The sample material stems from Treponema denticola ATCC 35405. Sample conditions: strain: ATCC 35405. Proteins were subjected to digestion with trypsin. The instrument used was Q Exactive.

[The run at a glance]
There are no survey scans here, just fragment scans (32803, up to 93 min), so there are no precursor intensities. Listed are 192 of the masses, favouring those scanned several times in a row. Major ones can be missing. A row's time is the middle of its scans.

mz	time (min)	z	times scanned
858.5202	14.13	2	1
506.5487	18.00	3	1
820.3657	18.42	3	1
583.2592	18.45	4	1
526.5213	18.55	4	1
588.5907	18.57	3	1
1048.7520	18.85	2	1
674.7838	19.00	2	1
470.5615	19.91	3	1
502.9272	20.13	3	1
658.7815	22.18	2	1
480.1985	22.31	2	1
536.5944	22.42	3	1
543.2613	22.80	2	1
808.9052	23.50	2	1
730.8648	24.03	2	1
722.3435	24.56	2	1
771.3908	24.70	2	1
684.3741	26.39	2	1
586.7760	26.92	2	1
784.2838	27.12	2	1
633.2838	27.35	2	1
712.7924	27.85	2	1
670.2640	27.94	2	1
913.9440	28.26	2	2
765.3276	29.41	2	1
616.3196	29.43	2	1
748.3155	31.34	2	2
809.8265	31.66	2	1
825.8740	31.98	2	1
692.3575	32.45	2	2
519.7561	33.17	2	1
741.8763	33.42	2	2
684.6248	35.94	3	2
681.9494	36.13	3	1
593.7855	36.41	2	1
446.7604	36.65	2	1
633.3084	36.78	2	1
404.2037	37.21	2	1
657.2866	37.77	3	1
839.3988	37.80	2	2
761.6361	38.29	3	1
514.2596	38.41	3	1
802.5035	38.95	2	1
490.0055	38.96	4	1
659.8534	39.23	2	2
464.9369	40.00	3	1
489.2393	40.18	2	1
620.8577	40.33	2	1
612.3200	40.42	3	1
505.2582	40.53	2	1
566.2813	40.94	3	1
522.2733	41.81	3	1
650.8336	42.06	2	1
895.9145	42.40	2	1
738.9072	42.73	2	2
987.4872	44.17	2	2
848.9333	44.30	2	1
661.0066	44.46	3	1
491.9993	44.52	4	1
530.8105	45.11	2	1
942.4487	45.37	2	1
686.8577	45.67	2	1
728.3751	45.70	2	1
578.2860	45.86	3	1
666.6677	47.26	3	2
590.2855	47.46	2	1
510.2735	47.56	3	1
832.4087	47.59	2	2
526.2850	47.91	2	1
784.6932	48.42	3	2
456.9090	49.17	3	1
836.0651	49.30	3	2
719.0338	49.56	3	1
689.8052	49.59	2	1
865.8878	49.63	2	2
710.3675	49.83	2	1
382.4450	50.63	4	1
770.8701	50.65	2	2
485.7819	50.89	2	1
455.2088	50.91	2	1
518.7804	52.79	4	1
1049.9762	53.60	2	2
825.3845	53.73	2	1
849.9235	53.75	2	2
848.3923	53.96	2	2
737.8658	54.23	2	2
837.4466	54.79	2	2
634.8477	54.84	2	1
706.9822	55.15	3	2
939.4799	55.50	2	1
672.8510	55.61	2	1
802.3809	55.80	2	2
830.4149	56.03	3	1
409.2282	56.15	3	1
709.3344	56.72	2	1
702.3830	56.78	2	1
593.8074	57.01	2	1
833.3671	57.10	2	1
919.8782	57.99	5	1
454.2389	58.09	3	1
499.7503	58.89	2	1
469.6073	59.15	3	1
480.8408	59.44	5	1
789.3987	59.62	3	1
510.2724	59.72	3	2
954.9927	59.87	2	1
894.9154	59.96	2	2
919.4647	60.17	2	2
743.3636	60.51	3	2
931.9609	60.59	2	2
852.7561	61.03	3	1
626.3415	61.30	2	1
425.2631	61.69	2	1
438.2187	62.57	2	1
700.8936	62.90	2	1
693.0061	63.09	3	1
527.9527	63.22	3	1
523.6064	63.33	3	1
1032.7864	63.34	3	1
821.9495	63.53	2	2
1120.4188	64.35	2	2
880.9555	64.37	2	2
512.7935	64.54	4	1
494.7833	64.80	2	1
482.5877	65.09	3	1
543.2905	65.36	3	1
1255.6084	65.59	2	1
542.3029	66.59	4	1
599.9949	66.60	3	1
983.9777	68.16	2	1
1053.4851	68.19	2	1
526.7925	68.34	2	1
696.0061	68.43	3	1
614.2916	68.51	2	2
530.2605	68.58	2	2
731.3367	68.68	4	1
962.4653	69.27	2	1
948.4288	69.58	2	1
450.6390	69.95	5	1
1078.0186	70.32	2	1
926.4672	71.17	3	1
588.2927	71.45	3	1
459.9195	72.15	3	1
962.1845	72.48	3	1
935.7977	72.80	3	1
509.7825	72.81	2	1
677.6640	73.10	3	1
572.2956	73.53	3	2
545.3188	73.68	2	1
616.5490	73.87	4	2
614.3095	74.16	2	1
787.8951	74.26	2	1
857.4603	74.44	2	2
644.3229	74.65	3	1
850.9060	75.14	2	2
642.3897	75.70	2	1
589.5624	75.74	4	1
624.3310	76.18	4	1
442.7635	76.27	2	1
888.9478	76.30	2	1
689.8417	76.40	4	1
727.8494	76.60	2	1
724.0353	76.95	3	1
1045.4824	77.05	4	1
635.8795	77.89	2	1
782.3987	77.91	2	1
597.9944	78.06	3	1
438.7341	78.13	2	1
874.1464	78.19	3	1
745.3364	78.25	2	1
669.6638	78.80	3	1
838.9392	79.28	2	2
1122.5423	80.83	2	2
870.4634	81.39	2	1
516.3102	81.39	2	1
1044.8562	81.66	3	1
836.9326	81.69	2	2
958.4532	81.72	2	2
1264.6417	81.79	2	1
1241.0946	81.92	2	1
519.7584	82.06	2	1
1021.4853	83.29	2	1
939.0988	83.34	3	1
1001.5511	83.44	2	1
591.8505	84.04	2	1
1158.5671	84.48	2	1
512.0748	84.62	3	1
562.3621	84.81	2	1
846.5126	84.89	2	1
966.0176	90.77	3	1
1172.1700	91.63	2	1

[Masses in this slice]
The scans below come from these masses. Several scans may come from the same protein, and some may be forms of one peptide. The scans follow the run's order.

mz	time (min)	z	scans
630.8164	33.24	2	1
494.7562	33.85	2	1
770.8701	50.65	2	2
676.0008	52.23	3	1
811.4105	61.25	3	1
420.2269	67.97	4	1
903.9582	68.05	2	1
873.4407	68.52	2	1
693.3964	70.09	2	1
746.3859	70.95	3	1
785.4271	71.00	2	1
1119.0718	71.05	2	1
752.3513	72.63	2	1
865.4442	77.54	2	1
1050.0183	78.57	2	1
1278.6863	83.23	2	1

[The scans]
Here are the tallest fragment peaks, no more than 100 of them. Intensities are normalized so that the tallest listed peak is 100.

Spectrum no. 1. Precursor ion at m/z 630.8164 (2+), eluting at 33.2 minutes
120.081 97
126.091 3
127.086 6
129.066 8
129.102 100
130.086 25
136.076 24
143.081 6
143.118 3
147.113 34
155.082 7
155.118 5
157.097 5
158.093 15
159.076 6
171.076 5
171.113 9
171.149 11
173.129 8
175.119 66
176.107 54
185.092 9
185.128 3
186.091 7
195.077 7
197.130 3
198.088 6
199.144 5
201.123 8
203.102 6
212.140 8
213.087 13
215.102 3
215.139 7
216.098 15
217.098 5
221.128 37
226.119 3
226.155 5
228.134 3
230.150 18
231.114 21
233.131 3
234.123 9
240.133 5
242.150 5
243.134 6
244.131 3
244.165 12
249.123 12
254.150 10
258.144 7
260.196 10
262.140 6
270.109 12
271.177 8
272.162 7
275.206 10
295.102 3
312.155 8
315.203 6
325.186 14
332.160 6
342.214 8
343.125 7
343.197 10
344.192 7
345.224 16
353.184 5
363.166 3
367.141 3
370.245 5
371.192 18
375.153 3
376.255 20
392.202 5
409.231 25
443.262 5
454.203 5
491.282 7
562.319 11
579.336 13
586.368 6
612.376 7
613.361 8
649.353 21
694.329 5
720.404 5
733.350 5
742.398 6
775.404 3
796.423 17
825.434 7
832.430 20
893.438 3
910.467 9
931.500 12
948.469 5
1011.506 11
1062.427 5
Fragment annotation: y1+ = 147.113 | y2+ = 275.206 | y3+ = 376.255 | y4+ = 491.282 | y5+ = 562.319 | y6+ = 649.353 | y7+ = 796.423 | y8+ = 910.467 | y9+ = 1011.506 | b2+ = 249.123 | y1-H2O+ = 129.102 | y1-NH3+ = 130.086 | y8-NH3+ = 893.438 | b2-H2O+ = 231.114 | b3-H2O+ = 332.160 | a2+ = 221.128 | int(TNF) = 363.166 | int(SADT) = 375.153 | immonium F = 120.081
Assignment: FTTNFSADTKK via the M+1 peak [near certain, 99%]

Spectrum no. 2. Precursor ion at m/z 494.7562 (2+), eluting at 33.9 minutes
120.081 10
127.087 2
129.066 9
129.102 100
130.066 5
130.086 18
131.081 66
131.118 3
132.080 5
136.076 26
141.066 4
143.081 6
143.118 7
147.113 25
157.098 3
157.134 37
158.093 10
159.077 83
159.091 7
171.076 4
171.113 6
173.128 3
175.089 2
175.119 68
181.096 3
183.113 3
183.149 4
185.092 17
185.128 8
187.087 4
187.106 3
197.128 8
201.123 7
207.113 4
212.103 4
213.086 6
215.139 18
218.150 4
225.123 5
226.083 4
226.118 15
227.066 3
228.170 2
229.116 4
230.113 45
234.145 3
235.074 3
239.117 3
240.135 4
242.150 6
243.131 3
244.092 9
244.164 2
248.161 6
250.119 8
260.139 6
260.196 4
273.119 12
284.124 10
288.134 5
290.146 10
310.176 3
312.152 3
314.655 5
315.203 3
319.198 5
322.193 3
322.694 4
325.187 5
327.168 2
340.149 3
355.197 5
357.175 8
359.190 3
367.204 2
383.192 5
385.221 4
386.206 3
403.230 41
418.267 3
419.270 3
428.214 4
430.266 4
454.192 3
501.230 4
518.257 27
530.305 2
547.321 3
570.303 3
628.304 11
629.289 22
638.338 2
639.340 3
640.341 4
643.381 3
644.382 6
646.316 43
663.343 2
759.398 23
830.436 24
Fragment annotation: y1+ = 175.119 | y2+ = 290.146 | y3+ = 403.230 | y4+ = 518.257 | y5+ = 646.316 | y6+ = 759.398 | y7+ = 830.436 | b2+ = 159.077 | b3+ = 230.113 | y1-NH3+ = 158.093 | y2-NH3+ = 273.119 | y3-H2O+ = 385.221 | y3-NH3+ = 386.206 | y4-NH3+ = 501.230 | y5-H2O+ = 628.304 | y5-NH3+ = 629.289 | y5-H2O++ = 314.655 | b2-H2O+ = 141.066 | b3-H2O+ = 212.103 | b4-H2O+ = 325.187 | a2+ = 131.081 | int(AA) = 143.081 | int(AI-CO) = 157.134 | int(AI) = 185.128 | int(IQ) = 242.150 | int(QD) = 244.092 | int(IQD) = 357.175 | int(AIQD) = 428.214
Assignment: SAAIQDIDR [near certain, 99%]

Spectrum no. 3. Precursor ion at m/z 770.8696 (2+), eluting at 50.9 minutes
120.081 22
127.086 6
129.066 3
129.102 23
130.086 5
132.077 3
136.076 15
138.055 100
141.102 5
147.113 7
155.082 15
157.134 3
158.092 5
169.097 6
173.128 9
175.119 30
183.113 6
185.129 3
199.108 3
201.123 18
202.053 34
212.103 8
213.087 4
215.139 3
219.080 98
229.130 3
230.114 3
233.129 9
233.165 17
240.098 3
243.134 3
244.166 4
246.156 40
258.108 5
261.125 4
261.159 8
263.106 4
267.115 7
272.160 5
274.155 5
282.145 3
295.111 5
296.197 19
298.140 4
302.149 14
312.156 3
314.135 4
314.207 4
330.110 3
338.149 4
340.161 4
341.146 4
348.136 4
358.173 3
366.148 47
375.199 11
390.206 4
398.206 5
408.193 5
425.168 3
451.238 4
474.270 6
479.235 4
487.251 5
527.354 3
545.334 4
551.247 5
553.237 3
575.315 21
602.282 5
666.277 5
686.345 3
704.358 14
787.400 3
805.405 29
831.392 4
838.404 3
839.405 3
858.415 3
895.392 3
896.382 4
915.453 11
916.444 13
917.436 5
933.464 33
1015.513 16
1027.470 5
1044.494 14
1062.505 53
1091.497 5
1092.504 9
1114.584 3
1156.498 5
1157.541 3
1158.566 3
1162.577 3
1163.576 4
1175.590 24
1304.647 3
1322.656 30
Fragment annotation: y1+ = 175.119 | y2+ = 246.156 | y3+ = 375.199 | y4+ = 474.270 | y5+ = 575.315 | y6+ = 704.358 | y7+ = 805.405 | y8+ = 933.464 | y9+ = 1062.505 | y10+ = 1175.590 | y11+ = 1322.656 | b2+ = 219.080 | b3+ = 366.148 | b4+ = 479.235 | y1-NH3+ = 158.092 | y2-NH3+ = 229.130 | y3-NH3+ = 358.173 | y6-H2O+ = 686.345 | y7-H2O+ = 787.400 | y8-H2O+ = 915.453 | y8-NH3+ = 916.444 | y9-H2O+ = 1044.494 | y10-NH3+ = 1158.566 | y11-H2O+ = 1304.647 | b2-CH4SO+ = 155.082 | b3-CH4SO+ = 302.149 | b3-H2O+ = 348.136 | a3+ = 338.149 | a4+ = 451.238 | int(TV-CO) = 173.128 | int(TV-H2O) = 183.113 | int(TV) = 201.123 | int(QT-H2O) = 212.103 | int(LE-CO) = 215.139 | int(QT) = 230.114 | int(FL-CO) = 233.165 | int(EQ-H2O) = 240.098 | int(LE) = 243.134 | int(EQ) = 258.108 | int(FL) = 261.159 | int(M[Oxidation]F-CO) = 267.115 | int(M[Oxidation]F) = 295.111 | int(FLE) = 390.206 | int(M[Oxidation]FL) = 408.193 | immonium F = 120.081
Assignment: AM[Oxidation]FLEQTETVEAR [near certain, 99%]

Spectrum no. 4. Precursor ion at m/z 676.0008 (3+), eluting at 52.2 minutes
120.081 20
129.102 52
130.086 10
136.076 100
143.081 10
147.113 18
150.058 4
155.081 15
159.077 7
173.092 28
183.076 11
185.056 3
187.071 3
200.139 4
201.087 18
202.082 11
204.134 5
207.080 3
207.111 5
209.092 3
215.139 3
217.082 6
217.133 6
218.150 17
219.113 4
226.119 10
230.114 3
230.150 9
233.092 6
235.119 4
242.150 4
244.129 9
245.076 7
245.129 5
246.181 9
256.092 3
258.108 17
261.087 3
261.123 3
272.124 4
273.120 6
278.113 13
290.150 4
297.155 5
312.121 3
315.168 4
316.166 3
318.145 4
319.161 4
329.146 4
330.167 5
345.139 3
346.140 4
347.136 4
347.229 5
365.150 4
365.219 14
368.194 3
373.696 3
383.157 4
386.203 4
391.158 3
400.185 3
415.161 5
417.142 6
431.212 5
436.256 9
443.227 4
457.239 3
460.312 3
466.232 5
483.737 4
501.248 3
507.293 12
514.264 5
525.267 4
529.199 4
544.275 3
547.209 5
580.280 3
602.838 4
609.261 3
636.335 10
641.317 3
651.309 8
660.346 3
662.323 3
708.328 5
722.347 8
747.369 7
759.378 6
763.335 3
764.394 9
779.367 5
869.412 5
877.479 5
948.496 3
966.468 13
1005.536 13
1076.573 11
Fragment annotation: y1+ = 147.113 | y2+ = 218.150 | y3+ = 365.219 | y4+ = 436.256 | y5+ = 507.293 | y6+ = 636.335 | y7+ = 764.394 | y8+ = 877.479 | y10+ = 1005.536 | y11+ = 1076.573 | y12++ = 602.838 | y13++ = 660.346 | b2+ = 201.087 | y1-H2O+ = 129.102 | y1-NH3+ = 130.086 | y2-H2O+ = 200.139 | y7-NH3+ = 747.369 | y7-H2O++ = 373.696 | b2-H2O+ = 183.076 | b3-H2O+ = 346.140 | b5-H2O+ = 547.209 | a2+ = 173.092 | int(AA) = 143.081 | int(SA) = 159.077 | int(AD) = 187.071 | int(NS) = 202.082 | int(AF) = 219.113 | int(SAA) = 230.114 | int(LQ) = 242.150 | int(DK) = 244.129 | int(QE) = 258.108 | int(EAA) = 272.124 | int(NSA) = 273.120 | int(YN) = 278.113 | int(AAF) = 290.150 | int(ADK) = 315.168 | int(QEA) = 329.146 | int(SAAD) = 345.139 | int(AADK) = 386.203 | int(QEAA) = 400.185 | immonium F = 120.081 | immonium Y = 136.076
Assignment: EAYNSAADKAGALQEAAFAK [near certain, 99%]

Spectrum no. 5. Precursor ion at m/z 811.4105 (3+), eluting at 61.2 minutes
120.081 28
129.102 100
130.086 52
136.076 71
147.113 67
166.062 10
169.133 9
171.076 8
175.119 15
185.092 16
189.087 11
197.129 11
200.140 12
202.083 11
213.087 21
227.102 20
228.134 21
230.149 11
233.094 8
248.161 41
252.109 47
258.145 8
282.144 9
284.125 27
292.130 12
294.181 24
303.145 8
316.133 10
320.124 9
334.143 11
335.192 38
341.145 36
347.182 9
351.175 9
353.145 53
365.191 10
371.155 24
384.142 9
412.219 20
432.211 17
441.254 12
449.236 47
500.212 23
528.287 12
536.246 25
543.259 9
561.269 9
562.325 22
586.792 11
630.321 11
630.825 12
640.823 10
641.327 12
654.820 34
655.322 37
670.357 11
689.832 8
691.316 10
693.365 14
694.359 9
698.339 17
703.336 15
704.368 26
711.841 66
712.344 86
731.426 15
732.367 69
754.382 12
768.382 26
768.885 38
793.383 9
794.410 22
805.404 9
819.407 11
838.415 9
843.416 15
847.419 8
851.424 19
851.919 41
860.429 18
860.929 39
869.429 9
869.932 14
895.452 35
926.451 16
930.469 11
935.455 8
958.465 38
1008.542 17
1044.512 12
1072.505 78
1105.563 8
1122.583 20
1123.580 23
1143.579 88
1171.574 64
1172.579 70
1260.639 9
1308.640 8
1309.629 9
Fragment annotation: y1+ = 147.113 | y2+ = 248.161 | y3+ = 335.192 | y4+ = 449.236 | y5+ = 562.325 | y6+ = 693.365 | y6++ = 347.182 | y7+ = 794.410 | y8+ = 895.452 | y9+ = 1008.542 | y10+ = 1122.583 | y11++ = 630.321 | b4+ = 536.246 | b6+ = 732.367 | b8+ = 958.465 | b9+ = 1072.505 | b10+ = 1171.574 | b11+ = 1308.640 | b11++ = 654.820 | b12++ = 711.841 | b13++ = 768.382 | b15++ = 869.429 | y1-H2O+ = 129.102 | y1-NH3+ = 130.086 | y2-H2O+ = 230.149 | y4-NH3+ = 432.211 | y10-NH3+ = 1105.563 | b12-NH3++ = 703.336 | b15-H2O++ = 860.429 | a2+ = 189.087 | a6+ = 704.368 | a8+ = 930.469 | a9+ = 1044.512 | a10+ = 1143.579 | int(PV-CO) = 169.133 | int(PV) = 197.129 | int(NI-CO) = 200.140 | int(NS) = 202.083 | int(PE) = 227.102 | int(NI) = 228.134 | int(TM) = 233.094 | int(HN) = 252.109 | int(PVP) = 294.181 | int(TTM-H2O) = 316.133 | int(TTM) = 334.143 | int(PEN) = 341.145 | int(NVH) = 351.175 | int(HNI) = 365.191 | int(PENVHN) = 691.316 | immonium Y = 136.076 | y11++ iso1 = 630.825 | b11++ iso1 = 655.322 | b12++ iso1 = 712.344 | b13++ iso1 = 768.885 | b15-H2O++ iso1 = 860.929 | b15++ iso1 = 869.932 | y10+ iso1 = 1123.580 | b10+ iso1 = 1172.579
Assignment: DTYRPVPENVHNITTMINSTK via the M+2 peak [near certain, 99%]

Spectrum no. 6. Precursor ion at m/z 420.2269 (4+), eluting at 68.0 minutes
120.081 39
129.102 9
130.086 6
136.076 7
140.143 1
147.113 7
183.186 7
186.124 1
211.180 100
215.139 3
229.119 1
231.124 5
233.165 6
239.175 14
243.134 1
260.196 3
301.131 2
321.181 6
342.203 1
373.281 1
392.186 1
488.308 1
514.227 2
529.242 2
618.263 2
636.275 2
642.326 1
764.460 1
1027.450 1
Fragment annotation: y1+ = 147.113 | y2+ = 260.196 | y3+ = 373.281 | y4+ = 488.308 | y6+ = 764.460 | y1-H2O+ = 129.102 | y1-NH3+ = 130.086 | a2+ = 233.165 | int(LDL) = 342.203 | int(HYLD) = 529.242 | immonium F = 120.081 | immonium Y = 136.076
Assignment: FLEDSGKHYLDLLK [very likely, 90%]

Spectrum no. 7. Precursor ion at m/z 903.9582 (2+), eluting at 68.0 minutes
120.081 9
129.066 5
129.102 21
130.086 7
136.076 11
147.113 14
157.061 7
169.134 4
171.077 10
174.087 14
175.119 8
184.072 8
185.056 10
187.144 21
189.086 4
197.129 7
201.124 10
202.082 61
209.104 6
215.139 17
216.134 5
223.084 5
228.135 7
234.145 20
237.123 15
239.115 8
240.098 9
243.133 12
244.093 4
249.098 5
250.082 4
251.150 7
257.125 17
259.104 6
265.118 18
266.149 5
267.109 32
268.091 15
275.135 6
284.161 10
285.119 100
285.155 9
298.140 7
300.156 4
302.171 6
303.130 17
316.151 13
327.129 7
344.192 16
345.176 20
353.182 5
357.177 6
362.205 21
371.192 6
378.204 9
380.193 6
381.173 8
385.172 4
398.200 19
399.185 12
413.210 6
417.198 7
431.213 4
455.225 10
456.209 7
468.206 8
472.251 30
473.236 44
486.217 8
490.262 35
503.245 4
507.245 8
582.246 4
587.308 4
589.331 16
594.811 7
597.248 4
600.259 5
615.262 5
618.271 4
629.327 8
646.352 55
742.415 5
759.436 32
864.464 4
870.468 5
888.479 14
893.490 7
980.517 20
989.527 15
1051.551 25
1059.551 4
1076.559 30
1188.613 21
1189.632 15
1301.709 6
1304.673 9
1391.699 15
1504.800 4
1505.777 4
Fragment annotation: y1+ = 147.113 | y2+ = 234.145 | y3+ = 362.205 | y4+ = 490.262 | y5+ = 589.331 | y6+ = 646.352 | y7+ = 759.436 | y8+ = 888.479 | y9+ = 989.527 | y10+ = 1076.559 | y11+ = 1189.632 | y12+ = 1304.673 | y13+ = 1391.699 | b2+ = 202.082 | b3+ = 303.130 | b5+ = 503.245 | b6+ = 618.271 | y1-H2O+ = 129.102 | y1-NH3+ = 130.086 | y2-H2O+ = 216.134 | y3-H2O+ = 344.192 | y3-NH3+ = 345.176 | y4-H2O+ = 472.251 | y4-NH3+ = 473.236 | y6-NH3+ = 629.327 | y7-NH3+ = 742.415 | y8-H2O+ = 870.468 | b2-H2O+ = 184.072 | b2-NH3+ = 185.056 | b3-H2O+ = 285.119 | b4-H2O+ = 398.200 | b4-NH3+ = 399.185 | b5-NH3+ = 486.217 | b6-H2O+ = 600.259 | a2+ = 174.087 | a3+ = 275.135 | int(ST-H2O) = 171.077 | int(TL-CO) = 187.144 | int(ST) = 189.086 | int(TL-H2O) = 197.129 | int(LS) = 201.124 | int(TL) = 215.139 | int(VQ) = 228.135 | int(EL) = 243.133 | int(QQ) = 257.125 | int(STL-H2O) = 284.161 | int(GVQ) = 285.155 | int(LSD-H2O) = 298.140 | int(ELG) = 300.156 | int(STL) = 302.171 | int(LSD) = 316.151 | int(TLSD) = 417.198 | int(LSTE) = 431.213
Assignment: NSTLSDLSTELGVQQSK [near certain, 99%]

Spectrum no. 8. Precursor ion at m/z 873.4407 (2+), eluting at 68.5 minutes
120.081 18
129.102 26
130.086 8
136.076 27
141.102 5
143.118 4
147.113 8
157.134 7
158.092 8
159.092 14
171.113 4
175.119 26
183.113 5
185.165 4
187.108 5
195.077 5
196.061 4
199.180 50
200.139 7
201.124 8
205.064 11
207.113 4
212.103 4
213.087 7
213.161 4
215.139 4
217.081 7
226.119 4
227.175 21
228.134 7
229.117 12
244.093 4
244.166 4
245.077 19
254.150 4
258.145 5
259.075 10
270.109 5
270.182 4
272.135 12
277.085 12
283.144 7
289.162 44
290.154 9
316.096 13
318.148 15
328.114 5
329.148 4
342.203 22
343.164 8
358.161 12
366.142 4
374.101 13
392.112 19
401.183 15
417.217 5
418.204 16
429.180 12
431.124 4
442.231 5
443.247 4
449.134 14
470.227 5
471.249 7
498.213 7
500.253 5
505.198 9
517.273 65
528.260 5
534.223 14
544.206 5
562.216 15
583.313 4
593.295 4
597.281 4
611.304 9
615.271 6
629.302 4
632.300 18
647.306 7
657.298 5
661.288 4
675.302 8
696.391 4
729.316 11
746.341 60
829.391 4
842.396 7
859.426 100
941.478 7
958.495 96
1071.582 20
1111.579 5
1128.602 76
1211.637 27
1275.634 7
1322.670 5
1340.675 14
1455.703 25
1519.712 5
Fragment annotation: y1+ = 175.119 | y2+ = 289.162 | y3+ = 418.204 | y4+ = 517.273 | y5+ = 632.300 | y6+ = 746.341 | y7+ = 859.426 | y8+ = 958.495 | y9+ = 1071.582 | y10+ = 1128.602 | y11+ = 1275.634 | y13+ = 1519.712 | b2+ = 227.175 | b3+ = 342.203 | b4+ = 471.249 | b6+ = 675.302 | y1-NH3+ = 158.092 | y2-NH3+ = 272.135 | y5-NH3+ = 615.271 | y6-NH3+ = 729.316 | y7-NH3+ = 842.396 | y10-NH3+ = 1111.579 | y11-CH4SO+ = 1211.637 | y12-CH4SO+ = 1340.675 | y13-CH4SO+ = 1455.703 | b6-CH4SO+ = 611.304 | b6-H2O+ = 657.298 | a2+ = 199.180 | a4+ = 443.247 | a6+ = 647.306 | int(GL-CO) = 143.118 | int(GL) = 171.113 | int(LV-CO) = 185.165 | int(IN-CO) = 200.139 | int(LD-CO) = 201.124 | int(M[Oxidation]G) = 205.064 | int(LV) = 213.161 | int(DE-CO) = 217.081 | int(IN) = 228.134 | int(LD) = 229.117 | int(EN) = 244.093 | int(DE) = 245.077 | int(EM[Oxidation]-H2O) = 259.075 | int(GLV) = 270.182 | int(EM[Oxidation]) = 277.085 | int(M[Oxidation]GL) = 318.148 | int(NDV) = 329.148 | int(IND) = 343.164 | int(LDE) = 358.161 | int(DEM[Oxidation]-H2O) = 374.101 | int(DEM[Oxidation]) = 392.112 | int(M[Oxidation]GLV) = 417.217 | int(VIND) = 442.231 | int(DEM[Oxidation]G) = 449.134 | int(LDEM[Oxidation]) = 505.198
Assignment: ILDEM[Oxidation]GLVINDVENR [near certain, 99%]

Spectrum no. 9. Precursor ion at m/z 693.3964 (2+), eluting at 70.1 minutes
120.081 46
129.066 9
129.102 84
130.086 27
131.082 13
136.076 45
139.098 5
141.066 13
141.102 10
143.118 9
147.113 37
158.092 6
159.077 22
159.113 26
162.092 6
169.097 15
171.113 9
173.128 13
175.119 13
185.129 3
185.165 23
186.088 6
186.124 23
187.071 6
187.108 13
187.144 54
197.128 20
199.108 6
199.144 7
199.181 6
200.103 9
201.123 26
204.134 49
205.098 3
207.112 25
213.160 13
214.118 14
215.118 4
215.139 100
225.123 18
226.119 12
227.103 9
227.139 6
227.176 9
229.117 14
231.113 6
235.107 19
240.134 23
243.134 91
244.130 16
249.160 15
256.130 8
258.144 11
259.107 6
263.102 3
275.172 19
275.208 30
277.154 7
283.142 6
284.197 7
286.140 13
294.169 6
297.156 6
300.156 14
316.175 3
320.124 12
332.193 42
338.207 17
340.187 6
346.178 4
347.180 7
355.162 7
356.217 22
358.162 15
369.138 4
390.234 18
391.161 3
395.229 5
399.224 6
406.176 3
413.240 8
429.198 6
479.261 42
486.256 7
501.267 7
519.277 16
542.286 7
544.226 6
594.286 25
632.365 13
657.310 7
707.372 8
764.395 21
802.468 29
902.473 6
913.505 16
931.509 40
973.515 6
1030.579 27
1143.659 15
Fragment annotation: y1+ = 147.113 | y2+ = 275.208 | y3+ = 390.234 | y4+ = 519.277 | y5+ = 632.365 | y7+ = 802.468 | y8+ = 931.509 | y9+ = 1030.579 | y10+ = 1143.659 | b2+ = 243.134 | b3+ = 356.217 | y1-H2O+ = 129.102 | y1-NH3+ = 130.086 | y4-H2O+ = 501.267 | y8-H2O+ = 913.505 | b2-H2O+ = 225.123 | b3-H2O+ = 338.207 | a2+ = 215.139 | int(GLL) = 284.197 | int(VEG) = 286.140 | int(EGL) = 300.156 | int(LED) = 358.162 | int(LVEG) = 399.224 | int(EGLL) = 413.240 | int(LEDK) = 486.256
Assignment: ELLVEGLLEDKK [near certain, 99%]

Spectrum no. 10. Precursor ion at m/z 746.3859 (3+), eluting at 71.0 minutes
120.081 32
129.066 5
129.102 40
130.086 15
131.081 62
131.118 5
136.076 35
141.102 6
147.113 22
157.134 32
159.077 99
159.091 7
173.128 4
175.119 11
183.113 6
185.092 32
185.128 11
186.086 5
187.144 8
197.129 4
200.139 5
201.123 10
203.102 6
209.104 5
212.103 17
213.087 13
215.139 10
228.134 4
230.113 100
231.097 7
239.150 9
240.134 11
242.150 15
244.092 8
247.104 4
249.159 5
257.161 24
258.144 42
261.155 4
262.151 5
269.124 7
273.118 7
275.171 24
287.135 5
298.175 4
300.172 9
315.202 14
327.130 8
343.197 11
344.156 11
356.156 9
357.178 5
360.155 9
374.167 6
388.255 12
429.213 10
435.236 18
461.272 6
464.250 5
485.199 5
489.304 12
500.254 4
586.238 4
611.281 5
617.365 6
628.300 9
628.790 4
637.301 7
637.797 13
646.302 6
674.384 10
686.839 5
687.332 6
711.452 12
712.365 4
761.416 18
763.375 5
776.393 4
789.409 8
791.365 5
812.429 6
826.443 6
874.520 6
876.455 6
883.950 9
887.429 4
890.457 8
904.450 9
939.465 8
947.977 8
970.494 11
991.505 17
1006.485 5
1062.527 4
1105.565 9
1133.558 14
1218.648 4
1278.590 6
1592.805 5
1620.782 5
Fragment annotation: y1+ = 147.113 | y2+ = 275.171 | y3+ = 388.255 | y4+ = 489.304 | y5+ = 617.365 | y6+ = 674.384 | y7+ = 761.416 | y8+ = 890.457 | y9+ = 991.505 | y14++ = 826.443 | y15++ = 883.950 | y16++ = 947.977 | b2+ = 159.077 | b3+ = 230.113 | b4+ = 343.197 | b9+ = 970.494 | b10+ = 1133.558 | b15+ = 1620.782 | y1-H2O+ = 129.102 | y1-NH3+ = 130.086 | y2-H2O+ = 257.161 | y2-NH3+ = 258.144 | y16-NH3++ = 939.465 | b3-H2O+ = 212.103 | a2+ = 131.081 | a4+ = 315.202 | a10+ = 1105.565 | int(AI-CO) = 157.134 | int(AI) = 185.128 | int(GQ) = 186.086 | int(IT-CO) = 187.144 | int(IT-H2O) = 197.129 | int(TE-CO) = 203.102 | int(TE-H2O) = 213.087 | int(IT) = 215.139 | int(TE) = 231.097 | int(IQ) = 242.150 | int(QD) = 244.092 | int(GQT-H2O) = 269.124 | int(SGQ) = 273.118 | int(GQT) = 287.135 | int(IQD) = 357.178 | int(SGQT) = 374.167 | immonium Y = 136.076
Assignment: SAAIQDIDRYITESGQTIQK [near certain, 99%]

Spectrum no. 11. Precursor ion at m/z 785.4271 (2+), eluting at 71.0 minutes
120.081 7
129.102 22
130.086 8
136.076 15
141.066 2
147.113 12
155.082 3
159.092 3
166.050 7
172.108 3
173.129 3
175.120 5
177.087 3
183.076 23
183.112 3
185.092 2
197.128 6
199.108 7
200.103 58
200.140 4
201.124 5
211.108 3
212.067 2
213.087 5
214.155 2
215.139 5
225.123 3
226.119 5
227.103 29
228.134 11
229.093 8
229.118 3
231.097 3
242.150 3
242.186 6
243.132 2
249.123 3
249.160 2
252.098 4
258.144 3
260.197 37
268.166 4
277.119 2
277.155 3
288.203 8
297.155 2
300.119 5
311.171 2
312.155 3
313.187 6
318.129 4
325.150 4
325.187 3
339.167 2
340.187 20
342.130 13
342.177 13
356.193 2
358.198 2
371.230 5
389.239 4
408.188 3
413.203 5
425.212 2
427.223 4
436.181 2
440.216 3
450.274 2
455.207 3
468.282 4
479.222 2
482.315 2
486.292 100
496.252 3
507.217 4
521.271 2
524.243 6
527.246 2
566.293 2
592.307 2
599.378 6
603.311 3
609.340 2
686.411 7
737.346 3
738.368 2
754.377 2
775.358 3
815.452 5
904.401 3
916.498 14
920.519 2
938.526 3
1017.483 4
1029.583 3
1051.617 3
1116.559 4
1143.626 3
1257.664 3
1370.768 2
Fragment annotation: y1+ = 147.113 | y2+ = 260.197 | y3+ = 389.239 | y4+ = 486.292 | y5+ = 599.378 | y6+ = 686.411 | y7+ = 815.452 | y8+ = 916.498 | y9+ = 1029.583 | y10+ = 1143.626 | y11+ = 1257.664 | b2+ = 200.103 | b3+ = 313.187 | y1-H2O+ = 129.102 | y1-NH3+ = 130.086 | y2-H2O+ = 242.186 | y3-H2O+ = 371.230 | y4-H2O+ = 468.282 | b2-NH3+ = 183.076 | b5-NH3+ = 524.243 | a2+ = 172.108 | int(SI-CO) = 173.129 | int(SI-H2O) = 183.112 | int(LT-H2O) = 197.128 | int(PE-CO) = 199.108 | int(LN-CO) = 200.140 | int(SI) = 201.124 | int(TE-H2O) = 213.087 | int(QL-CO) = 214.155 | int(LT) = 215.139 | int(EL-H2O) = 225.123 | int(PE) = 227.103 | int(LN) = 228.134 | int(NN) = 229.093 | int(TE) = 231.097 | int(QL) = 242.150 | int(EL) = 243.132 | int(TES-H2O) = 300.119 | int(TES) = 318.129 | int(IPE) = 340.187 | int(LNN) = 342.177 | int(QLN) = 356.193
Assignment: AQLNNLTESIPELK [near certain, 99%]

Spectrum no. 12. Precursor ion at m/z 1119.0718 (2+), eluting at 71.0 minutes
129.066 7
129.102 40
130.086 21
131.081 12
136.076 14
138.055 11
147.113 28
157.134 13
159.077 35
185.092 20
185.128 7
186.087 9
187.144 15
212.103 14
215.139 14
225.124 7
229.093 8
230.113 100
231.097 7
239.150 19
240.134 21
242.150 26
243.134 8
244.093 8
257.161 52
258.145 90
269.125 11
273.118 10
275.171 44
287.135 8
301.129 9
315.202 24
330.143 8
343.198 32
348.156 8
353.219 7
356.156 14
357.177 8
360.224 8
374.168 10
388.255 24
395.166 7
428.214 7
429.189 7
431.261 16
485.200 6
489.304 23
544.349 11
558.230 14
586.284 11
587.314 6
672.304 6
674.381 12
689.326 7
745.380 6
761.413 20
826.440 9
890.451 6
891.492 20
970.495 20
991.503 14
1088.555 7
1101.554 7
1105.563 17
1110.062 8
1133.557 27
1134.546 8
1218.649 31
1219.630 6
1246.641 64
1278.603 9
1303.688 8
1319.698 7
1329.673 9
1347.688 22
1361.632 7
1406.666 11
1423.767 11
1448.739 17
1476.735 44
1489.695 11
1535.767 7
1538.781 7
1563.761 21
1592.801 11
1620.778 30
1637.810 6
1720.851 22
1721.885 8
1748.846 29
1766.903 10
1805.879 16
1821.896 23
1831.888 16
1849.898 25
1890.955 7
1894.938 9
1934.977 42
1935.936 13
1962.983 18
Same neutral mass as scan 10, at another charge and at about the same time. Shared peaks include that scan's y2+, y3+, y4+, y6+, y7+, y8+, y9+ and y14++.
Fragment annotation: y1+ = 147.113 | y2+ = 275.171 | y3+ = 388.255 | y4+ = 489.304 | y6+ = 674.381 | y7+ = 761.413 | y8+ = 890.451 | y9+ = 991.503 | y12+ = 1423.767 | y13+ = 1538.781 | y14++ = 826.440 | y15+ = 1766.903 | y16+ = 1894.938 | b2+ = 159.077 | b3+ = 230.113 | b4+ = 343.198 | b6+ = 586.284 | b9+ = 970.495 | b10+ = 1133.557 | b11+ = 1246.641 | b12+ = 1347.688 | b13+ = 1476.735 | b14+ = 1563.761 | b15+ = 1620.778 | b16+ = 1748.846 | b17+ = 1849.898 | b18+ = 1962.983 | y1-H2O+ = 129.102 | y1-NH3+ = 130.086 | y2-H2O+ = 257.161 | y2-NH3+ = 258.145 | b3-H2O+ = 212.103 | b12-H2O+ = 1329.673 | b17-H2O+ = 1831.888 | a2+ = 131.081 | a4+ = 315.202 | a10+ = 1105.563 | a11+ = 1218.649 | a12+ = 1319.698 | a13+ = 1448.739 | a14+ = 1535.767 | a15+ = 1592.801 | a16+ = 1720.851 | a17+ = 1821.896 | a18+ = 1934.977 | parent-H2O++ = 1110.062 | int(AI-CO) = 157.134 | int(AI) = 185.128 | int(GQ) = 186.087 | int(IT-CO) = 187.144 | int(IT) = 215.139 | int(TE) = 231.097 | int(IQ) = 242.150 | int(QD) = 244.093 | int(GQT-H2O) = 269.125 | int(SGQ) = 273.118 | int(GQT) = 287.135 | int(IQD) = 357.177 | int(SGQT) = 374.168 | int(AIQD) = 428.214 | immonium Y = 136.076
Assignment: SAAIQDIDRYITESGQTIQK [near certain, 99%]

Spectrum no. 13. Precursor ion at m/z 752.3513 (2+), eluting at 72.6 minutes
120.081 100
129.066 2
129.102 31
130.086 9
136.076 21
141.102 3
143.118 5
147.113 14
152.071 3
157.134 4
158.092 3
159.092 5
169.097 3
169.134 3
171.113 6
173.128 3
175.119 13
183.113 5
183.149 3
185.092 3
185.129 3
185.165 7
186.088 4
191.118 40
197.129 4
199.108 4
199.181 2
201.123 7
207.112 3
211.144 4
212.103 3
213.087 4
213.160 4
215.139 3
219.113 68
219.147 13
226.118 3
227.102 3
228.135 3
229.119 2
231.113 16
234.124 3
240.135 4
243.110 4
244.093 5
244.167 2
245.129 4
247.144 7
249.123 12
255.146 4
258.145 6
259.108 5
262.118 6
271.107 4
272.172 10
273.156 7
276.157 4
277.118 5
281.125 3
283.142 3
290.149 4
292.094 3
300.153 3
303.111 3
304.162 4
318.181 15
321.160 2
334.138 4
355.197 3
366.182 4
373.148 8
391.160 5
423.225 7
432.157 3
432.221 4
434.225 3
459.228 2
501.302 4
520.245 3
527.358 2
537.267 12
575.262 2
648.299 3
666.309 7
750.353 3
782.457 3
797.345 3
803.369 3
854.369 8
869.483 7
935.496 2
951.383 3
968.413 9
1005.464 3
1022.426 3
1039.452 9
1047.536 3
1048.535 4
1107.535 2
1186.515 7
Fragment annotation: y1+ = 147.113 | y2+ = 276.157 | y3+ = 423.225 | y4+ = 537.267 | y5+ = 666.309 | y6+ = 797.345 | y7+ = 854.369 | y8+ = 968.413 | y9+ = 1039.452 | y10+ = 1186.515 | b2+ = 219.113 | b3+ = 318.181 | y1-H2O+ = 129.102 | y1-NH3+ = 130.086 | y2-H2O+ = 258.145 | y4-NH3+ = 520.245 | y5-H2O+ = 648.299 | y8-NH3+ = 951.383 | y9-NH3+ = 1022.426 | a2+ = 191.118 | int(AV-CO) = 143.118 | int(AN-CO) = 158.092 | int(AV) = 171.113 | int(AN) = 186.088 | int(NF-CO) = 234.124 | int(ANG) = 243.110 | int(EN) = 244.093 | int(VF) = 247.144 | int(FE-CO) = 249.123 | int(FE-H2O) = 259.108 | int(NF) = 262.118 | int(FE) = 277.118 | int(NGM) = 303.111 | int(ENF-H2O) = 373.148 | int(ENF) = 391.160 | int(NGME) = 432.157 | immonium F = 120.081
Assignment: FAVFANGMENFEK [near certain, 99%]

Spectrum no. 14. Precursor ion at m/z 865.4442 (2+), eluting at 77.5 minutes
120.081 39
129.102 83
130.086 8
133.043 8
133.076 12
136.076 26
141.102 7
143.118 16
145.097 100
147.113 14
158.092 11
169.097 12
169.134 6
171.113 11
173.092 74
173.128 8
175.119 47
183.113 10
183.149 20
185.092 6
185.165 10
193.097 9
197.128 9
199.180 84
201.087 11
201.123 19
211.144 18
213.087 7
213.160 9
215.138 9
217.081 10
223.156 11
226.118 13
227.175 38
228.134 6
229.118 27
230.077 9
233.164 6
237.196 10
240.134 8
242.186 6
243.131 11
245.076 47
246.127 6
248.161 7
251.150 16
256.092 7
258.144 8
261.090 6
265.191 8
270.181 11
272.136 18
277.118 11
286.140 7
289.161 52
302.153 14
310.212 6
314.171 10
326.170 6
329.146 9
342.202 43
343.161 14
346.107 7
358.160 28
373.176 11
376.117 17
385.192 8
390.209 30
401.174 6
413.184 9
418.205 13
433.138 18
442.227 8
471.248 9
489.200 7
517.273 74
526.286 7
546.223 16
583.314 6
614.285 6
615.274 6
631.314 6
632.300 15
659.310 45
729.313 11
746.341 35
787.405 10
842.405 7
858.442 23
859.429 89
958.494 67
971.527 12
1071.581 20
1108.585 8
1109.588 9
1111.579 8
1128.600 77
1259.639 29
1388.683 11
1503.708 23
Relative to scan 8, this peptide measures about 15.99 Da lighter. Shared peaks include scan 8's y3+, y4+, y5+, y6+, y7+, y8+, y9+ and y10+. Moved by the same mass: that scan's b6+ to 659.310, y11+ to 1259.639, y13+ to 1503.708.
Fragment annotation: y1+ = 175.119 | y2+ = 289.161 | y3+ = 418.205 | y4+ = 517.273 | y5+ = 632.300 | y6+ = 746.341 | y7+ = 859.429 | y8+ = 958.494 | y9+ = 1071.581 | y10+ = 1128.600 | y11+ = 1259.639 | y12+ = 1388.683 | y13+ = 1503.708 | b2+ = 227.175 | b3+ = 342.202 | b4+ = 471.248 | b6+ = 659.310 | y1-NH3+ = 158.092 | y2-NH3+ = 272.136 | y3-NH3+ = 401.174 | y5-H2O+ = 614.285 | y5-NH3+ = 615.274 | y6-NH3+ = 729.313 | y7-NH3+ = 842.405 | y10-NH3+ = 1111.579 | a2+ = 199.180 | a6+ = 631.314 | int(GL-CO) = 143.118 | int(GL) = 171.113 | int(LV-CO) = 185.165 | int(LD-CO) = 201.123 | int(LV) = 213.160 | int(DE-CO) = 217.081 | int(IN) = 228.134 | int(LD) = 229.118 | int(ND) = 230.077 | int(DE) = 245.076 | int(EM) = 261.090 | int(GLV) = 270.181 | int(MGL) = 302.153 | int(NDV) = 329.146 | int(IND) = 343.161 | int(LDE) = 358.160 | int(DEM) = 376.117 | int(DEMG) = 433.138 | int(VIND) = 442.227 | int(LDEM) = 489.200
Assignment: ILDEMGLVINDVENR [near certain, 99%]
Probably co-isolated: TAVNGTC[Carbamidomethyl]LEVNKAELEALIKEDPLVTGVELHIAKPGDNTR/5 at m/z 863.86, with b2+ = 173.092 | y3+ = 390.209 | y7+ = 787.405 | y8+ = 858.442 | y9+ = 971.527 | y10+ = 1108.585

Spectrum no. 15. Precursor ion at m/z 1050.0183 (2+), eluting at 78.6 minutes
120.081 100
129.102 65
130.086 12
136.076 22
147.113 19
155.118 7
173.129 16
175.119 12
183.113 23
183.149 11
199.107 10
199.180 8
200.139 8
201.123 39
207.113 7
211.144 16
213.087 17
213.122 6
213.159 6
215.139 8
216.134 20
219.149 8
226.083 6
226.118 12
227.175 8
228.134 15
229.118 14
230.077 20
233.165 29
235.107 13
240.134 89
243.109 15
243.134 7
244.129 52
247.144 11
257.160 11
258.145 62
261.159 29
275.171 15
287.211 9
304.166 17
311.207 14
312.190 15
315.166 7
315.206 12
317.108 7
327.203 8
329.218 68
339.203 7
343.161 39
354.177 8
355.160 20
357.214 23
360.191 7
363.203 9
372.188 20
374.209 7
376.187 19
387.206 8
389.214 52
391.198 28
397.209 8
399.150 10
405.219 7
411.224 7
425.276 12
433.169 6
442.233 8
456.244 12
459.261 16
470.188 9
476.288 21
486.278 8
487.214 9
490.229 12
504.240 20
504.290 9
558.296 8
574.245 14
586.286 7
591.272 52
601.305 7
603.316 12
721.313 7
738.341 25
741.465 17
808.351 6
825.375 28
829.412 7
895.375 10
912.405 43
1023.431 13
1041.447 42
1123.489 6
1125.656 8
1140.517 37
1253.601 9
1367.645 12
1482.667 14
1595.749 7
Fragment annotation: y1+ = 147.113 | y2+ = 275.171 | y3+ = 389.214 | y4+ = 504.240 | y5+ = 591.272 | y6+ = 738.341 | y7+ = 825.375 | y8+ = 912.405 | y9+ = 1041.447 | y10+ = 1140.517 | y11+ = 1253.601 | y12+ = 1367.645 | y13+ = 1482.667 | y14+ = 1595.749 | b2+ = 201.123 | b3+ = 258.145 | b4+ = 357.214 | y1-H2O+ = 129.102 | y1-NH3+ = 130.086 | y2-H2O+ = 257.160 | y3-NH3+ = 372.188 | y4-NH3+ = 487.214 | y5-NH3+ = 574.245 | y6-NH3+ = 721.313 | y7-NH3+ = 808.351 | y8-NH3+ = 895.375 | y9-H2O+ = 1023.431 | y10-NH3+ = 1123.489 | b2-H2O+ = 183.113 | b3-H2O+ = 240.134 | b4-H2O+ = 339.203 | b8-NH3+ = 829.412 | a2+ = 173.129 | a4+ = 329.218 | int(NL-CO) = 200.139 | int(SF-CO) = 207.113 | int(LV) = 213.159 | int(VF-CO) = 219.149 | int(SGV-H2O) = 226.118 | int(NL) = 228.134 | int(LD) = 229.118 | int(DN) = 230.077 | int(FL-CO) = 233.165 | int(SF) = 235.107 | int(NQ) = 243.109 | int(SGV) = 244.129 | int(VF) = 247.144 | int(FL) = 261.159 | int(GVF) = 304.166 | int(SDN) = 317.108 | int(NLV) = 327.203 | int(LDN) = 343.161 | int(FLD) = 376.187 | int(SGVF) = 391.198 | int(DNLV) = 442.233 | int(LDNL) = 456.244 | int(FLDN) = 490.229 | immonium F = 120.081
Assignment: LSGVFLDNLVESSFSDNQK [near certain, 99%]

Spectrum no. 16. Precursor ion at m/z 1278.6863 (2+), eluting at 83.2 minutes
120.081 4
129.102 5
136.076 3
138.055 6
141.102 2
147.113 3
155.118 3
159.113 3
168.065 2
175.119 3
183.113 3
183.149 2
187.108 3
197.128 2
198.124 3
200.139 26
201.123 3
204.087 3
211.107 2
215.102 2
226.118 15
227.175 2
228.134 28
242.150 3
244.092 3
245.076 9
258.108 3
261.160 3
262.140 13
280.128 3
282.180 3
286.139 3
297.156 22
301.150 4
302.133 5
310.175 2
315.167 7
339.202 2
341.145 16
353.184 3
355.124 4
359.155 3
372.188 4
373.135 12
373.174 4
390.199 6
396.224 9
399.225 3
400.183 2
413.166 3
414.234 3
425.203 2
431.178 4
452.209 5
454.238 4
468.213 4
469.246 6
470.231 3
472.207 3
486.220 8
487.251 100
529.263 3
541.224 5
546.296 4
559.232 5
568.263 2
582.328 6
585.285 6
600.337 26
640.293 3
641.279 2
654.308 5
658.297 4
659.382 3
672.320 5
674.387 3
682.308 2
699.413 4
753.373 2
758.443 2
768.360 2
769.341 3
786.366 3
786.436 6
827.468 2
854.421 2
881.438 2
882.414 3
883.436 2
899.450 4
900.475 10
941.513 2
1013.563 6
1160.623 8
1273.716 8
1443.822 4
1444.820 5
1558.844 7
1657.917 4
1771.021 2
Fragment annotation: y1+ = 147.113 | y2+ = 262.140 | y3+ = 390.199 | y4+ = 487.251 | y5+ = 600.337 | y7+ = 786.436 | y8+ = 900.475 | y9+ = 1013.563 | y10+ = 1160.623 | y11+ = 1273.716 | y13+ = 1443.822 | y14+ = 1558.844 | y15+ = 1657.917 | b2+ = 228.134 | b3+ = 315.167 | b4+ = 414.234 | b5+ = 529.263 | b7+ = 786.366 | b8+ = 899.450 | y1-H2O+ = 129.102 | y3-H2O+ = 372.188 | y3-NH3+ = 373.174 | y4-H2O+ = 469.246 | y5-H2O+ = 582.328 | y17-NH3++ = 941.513 | b2-NH3+ = 211.107 | b3-H2O+ = 297.156 | b4-H2O+ = 396.224 | b6-H2O+ = 640.293 | b6-NH3+ = 641.279 | b7-H2O+ = 768.360 | b7-NH3+ = 769.341 | b8-H2O+ = 881.438 | b8-NH3+ = 882.414 | a2+ = 200.139 | int(SV-CO) = 159.113 | int(IS-H2O) = 183.113 | int(SV) = 187.108 | int(PQ-CO) = 198.124 | int(IS) = 201.123 | int(VD) = 215.102 | int(PQ) = 226.118 | int(IL) = 227.175 | int(QL) = 242.150 | int(QD) = 244.092 | int(DE) = 245.076 | int(EQ) = 258.108 | int(LF) = 261.160 | int(DGI) = 286.139 | int(NSV) = 301.150 | int(SVD) = 302.133 | int(LPQ) = 339.202 | int(PQD) = 341.145 | int(DEQ-H2O) = 355.124 | int(DEQ) = 373.135 | int(DGIL) = 399.225 | int(SVDE) = 431.178 | int(VDEQ) = 472.207 | int(DEQL) = 486.220 | immonium F = 120.081 | y13+ iso1 = 1444.820
Assignment: NISVDEQLVDGILFLNSVLPQDK [near certain, 99%]

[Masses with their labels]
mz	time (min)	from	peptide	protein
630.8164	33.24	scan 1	FTTNFSADTKK via the M+1 peak	Uncharacterized protein (Q73RG2)
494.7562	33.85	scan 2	SAAIQDIDR	Uncharacterized protein (Q73KC5)
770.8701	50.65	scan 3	AM[Oxidation]FLEQTETVEAR	Uncharacterized protein (Q73KC5)
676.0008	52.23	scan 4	EAYNSAADKAGALQEAAFAK	Uncharacterized protein (Q73KC5)
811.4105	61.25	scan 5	DTYRPVPENVHNITTMINSTK via the M+2 peak	Uncharacterized protein (Q73RG2)
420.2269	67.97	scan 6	FLEDSGKHYLDLLK	Uncharacterized protein (Q73RG2)
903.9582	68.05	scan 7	NSTLSDLSTELGVQQSK	Uncharacterized protein (Q73KC5)
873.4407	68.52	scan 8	ILDEM[Oxidation]GLVINDVENR	Uncharacterized protein (Q73KC5)
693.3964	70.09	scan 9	ELLVEGLLEDKK	Uncharacterized protein (Q73RG2)
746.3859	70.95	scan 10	SAAIQDIDRYITESGQTIQK	Uncharacterized protein (Q73KC5)
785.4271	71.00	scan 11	AQLNNLTESIPELK	Uncharacterized protein (Q73KC5)
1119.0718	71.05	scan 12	SAAIQDIDRYITESGQTIQK	Uncharacterized protein (Q73KC5)
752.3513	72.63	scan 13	FAVFANGMENFEK	Uncharacterized protein (Q73RG2)
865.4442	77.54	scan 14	ILDEMGLVINDVENR	Uncharacterized protein (Q73KC5)
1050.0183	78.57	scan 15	LSGVFLDNLVESSFSDNQK	Uncharacterized protein (Q73RG2)
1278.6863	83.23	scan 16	NISVDEQLVDGILFLNSVLPQDK	Uncharacterized protein (Q73RG2)

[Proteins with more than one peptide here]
- Scans 1, 5, 6, 9, 13, 15 and 16: 7 peptides of Uncharacterized protein (TDE_0126, Q73RG2). These scans cover residues 86-104, 218-240, 300-310, 382-393, 461-474, 482-502 and 507-519 of its 548 residues.
- Scans 2, 3, 4, 7, 8, 10, 11, 12 and 14: 7 peptides of Uncharacterized protein (TDE_2293, Q73KC5). These scans cover residues 53-69, 82-114, 148-161, 179-193 and 218-237 of its 1081 residues.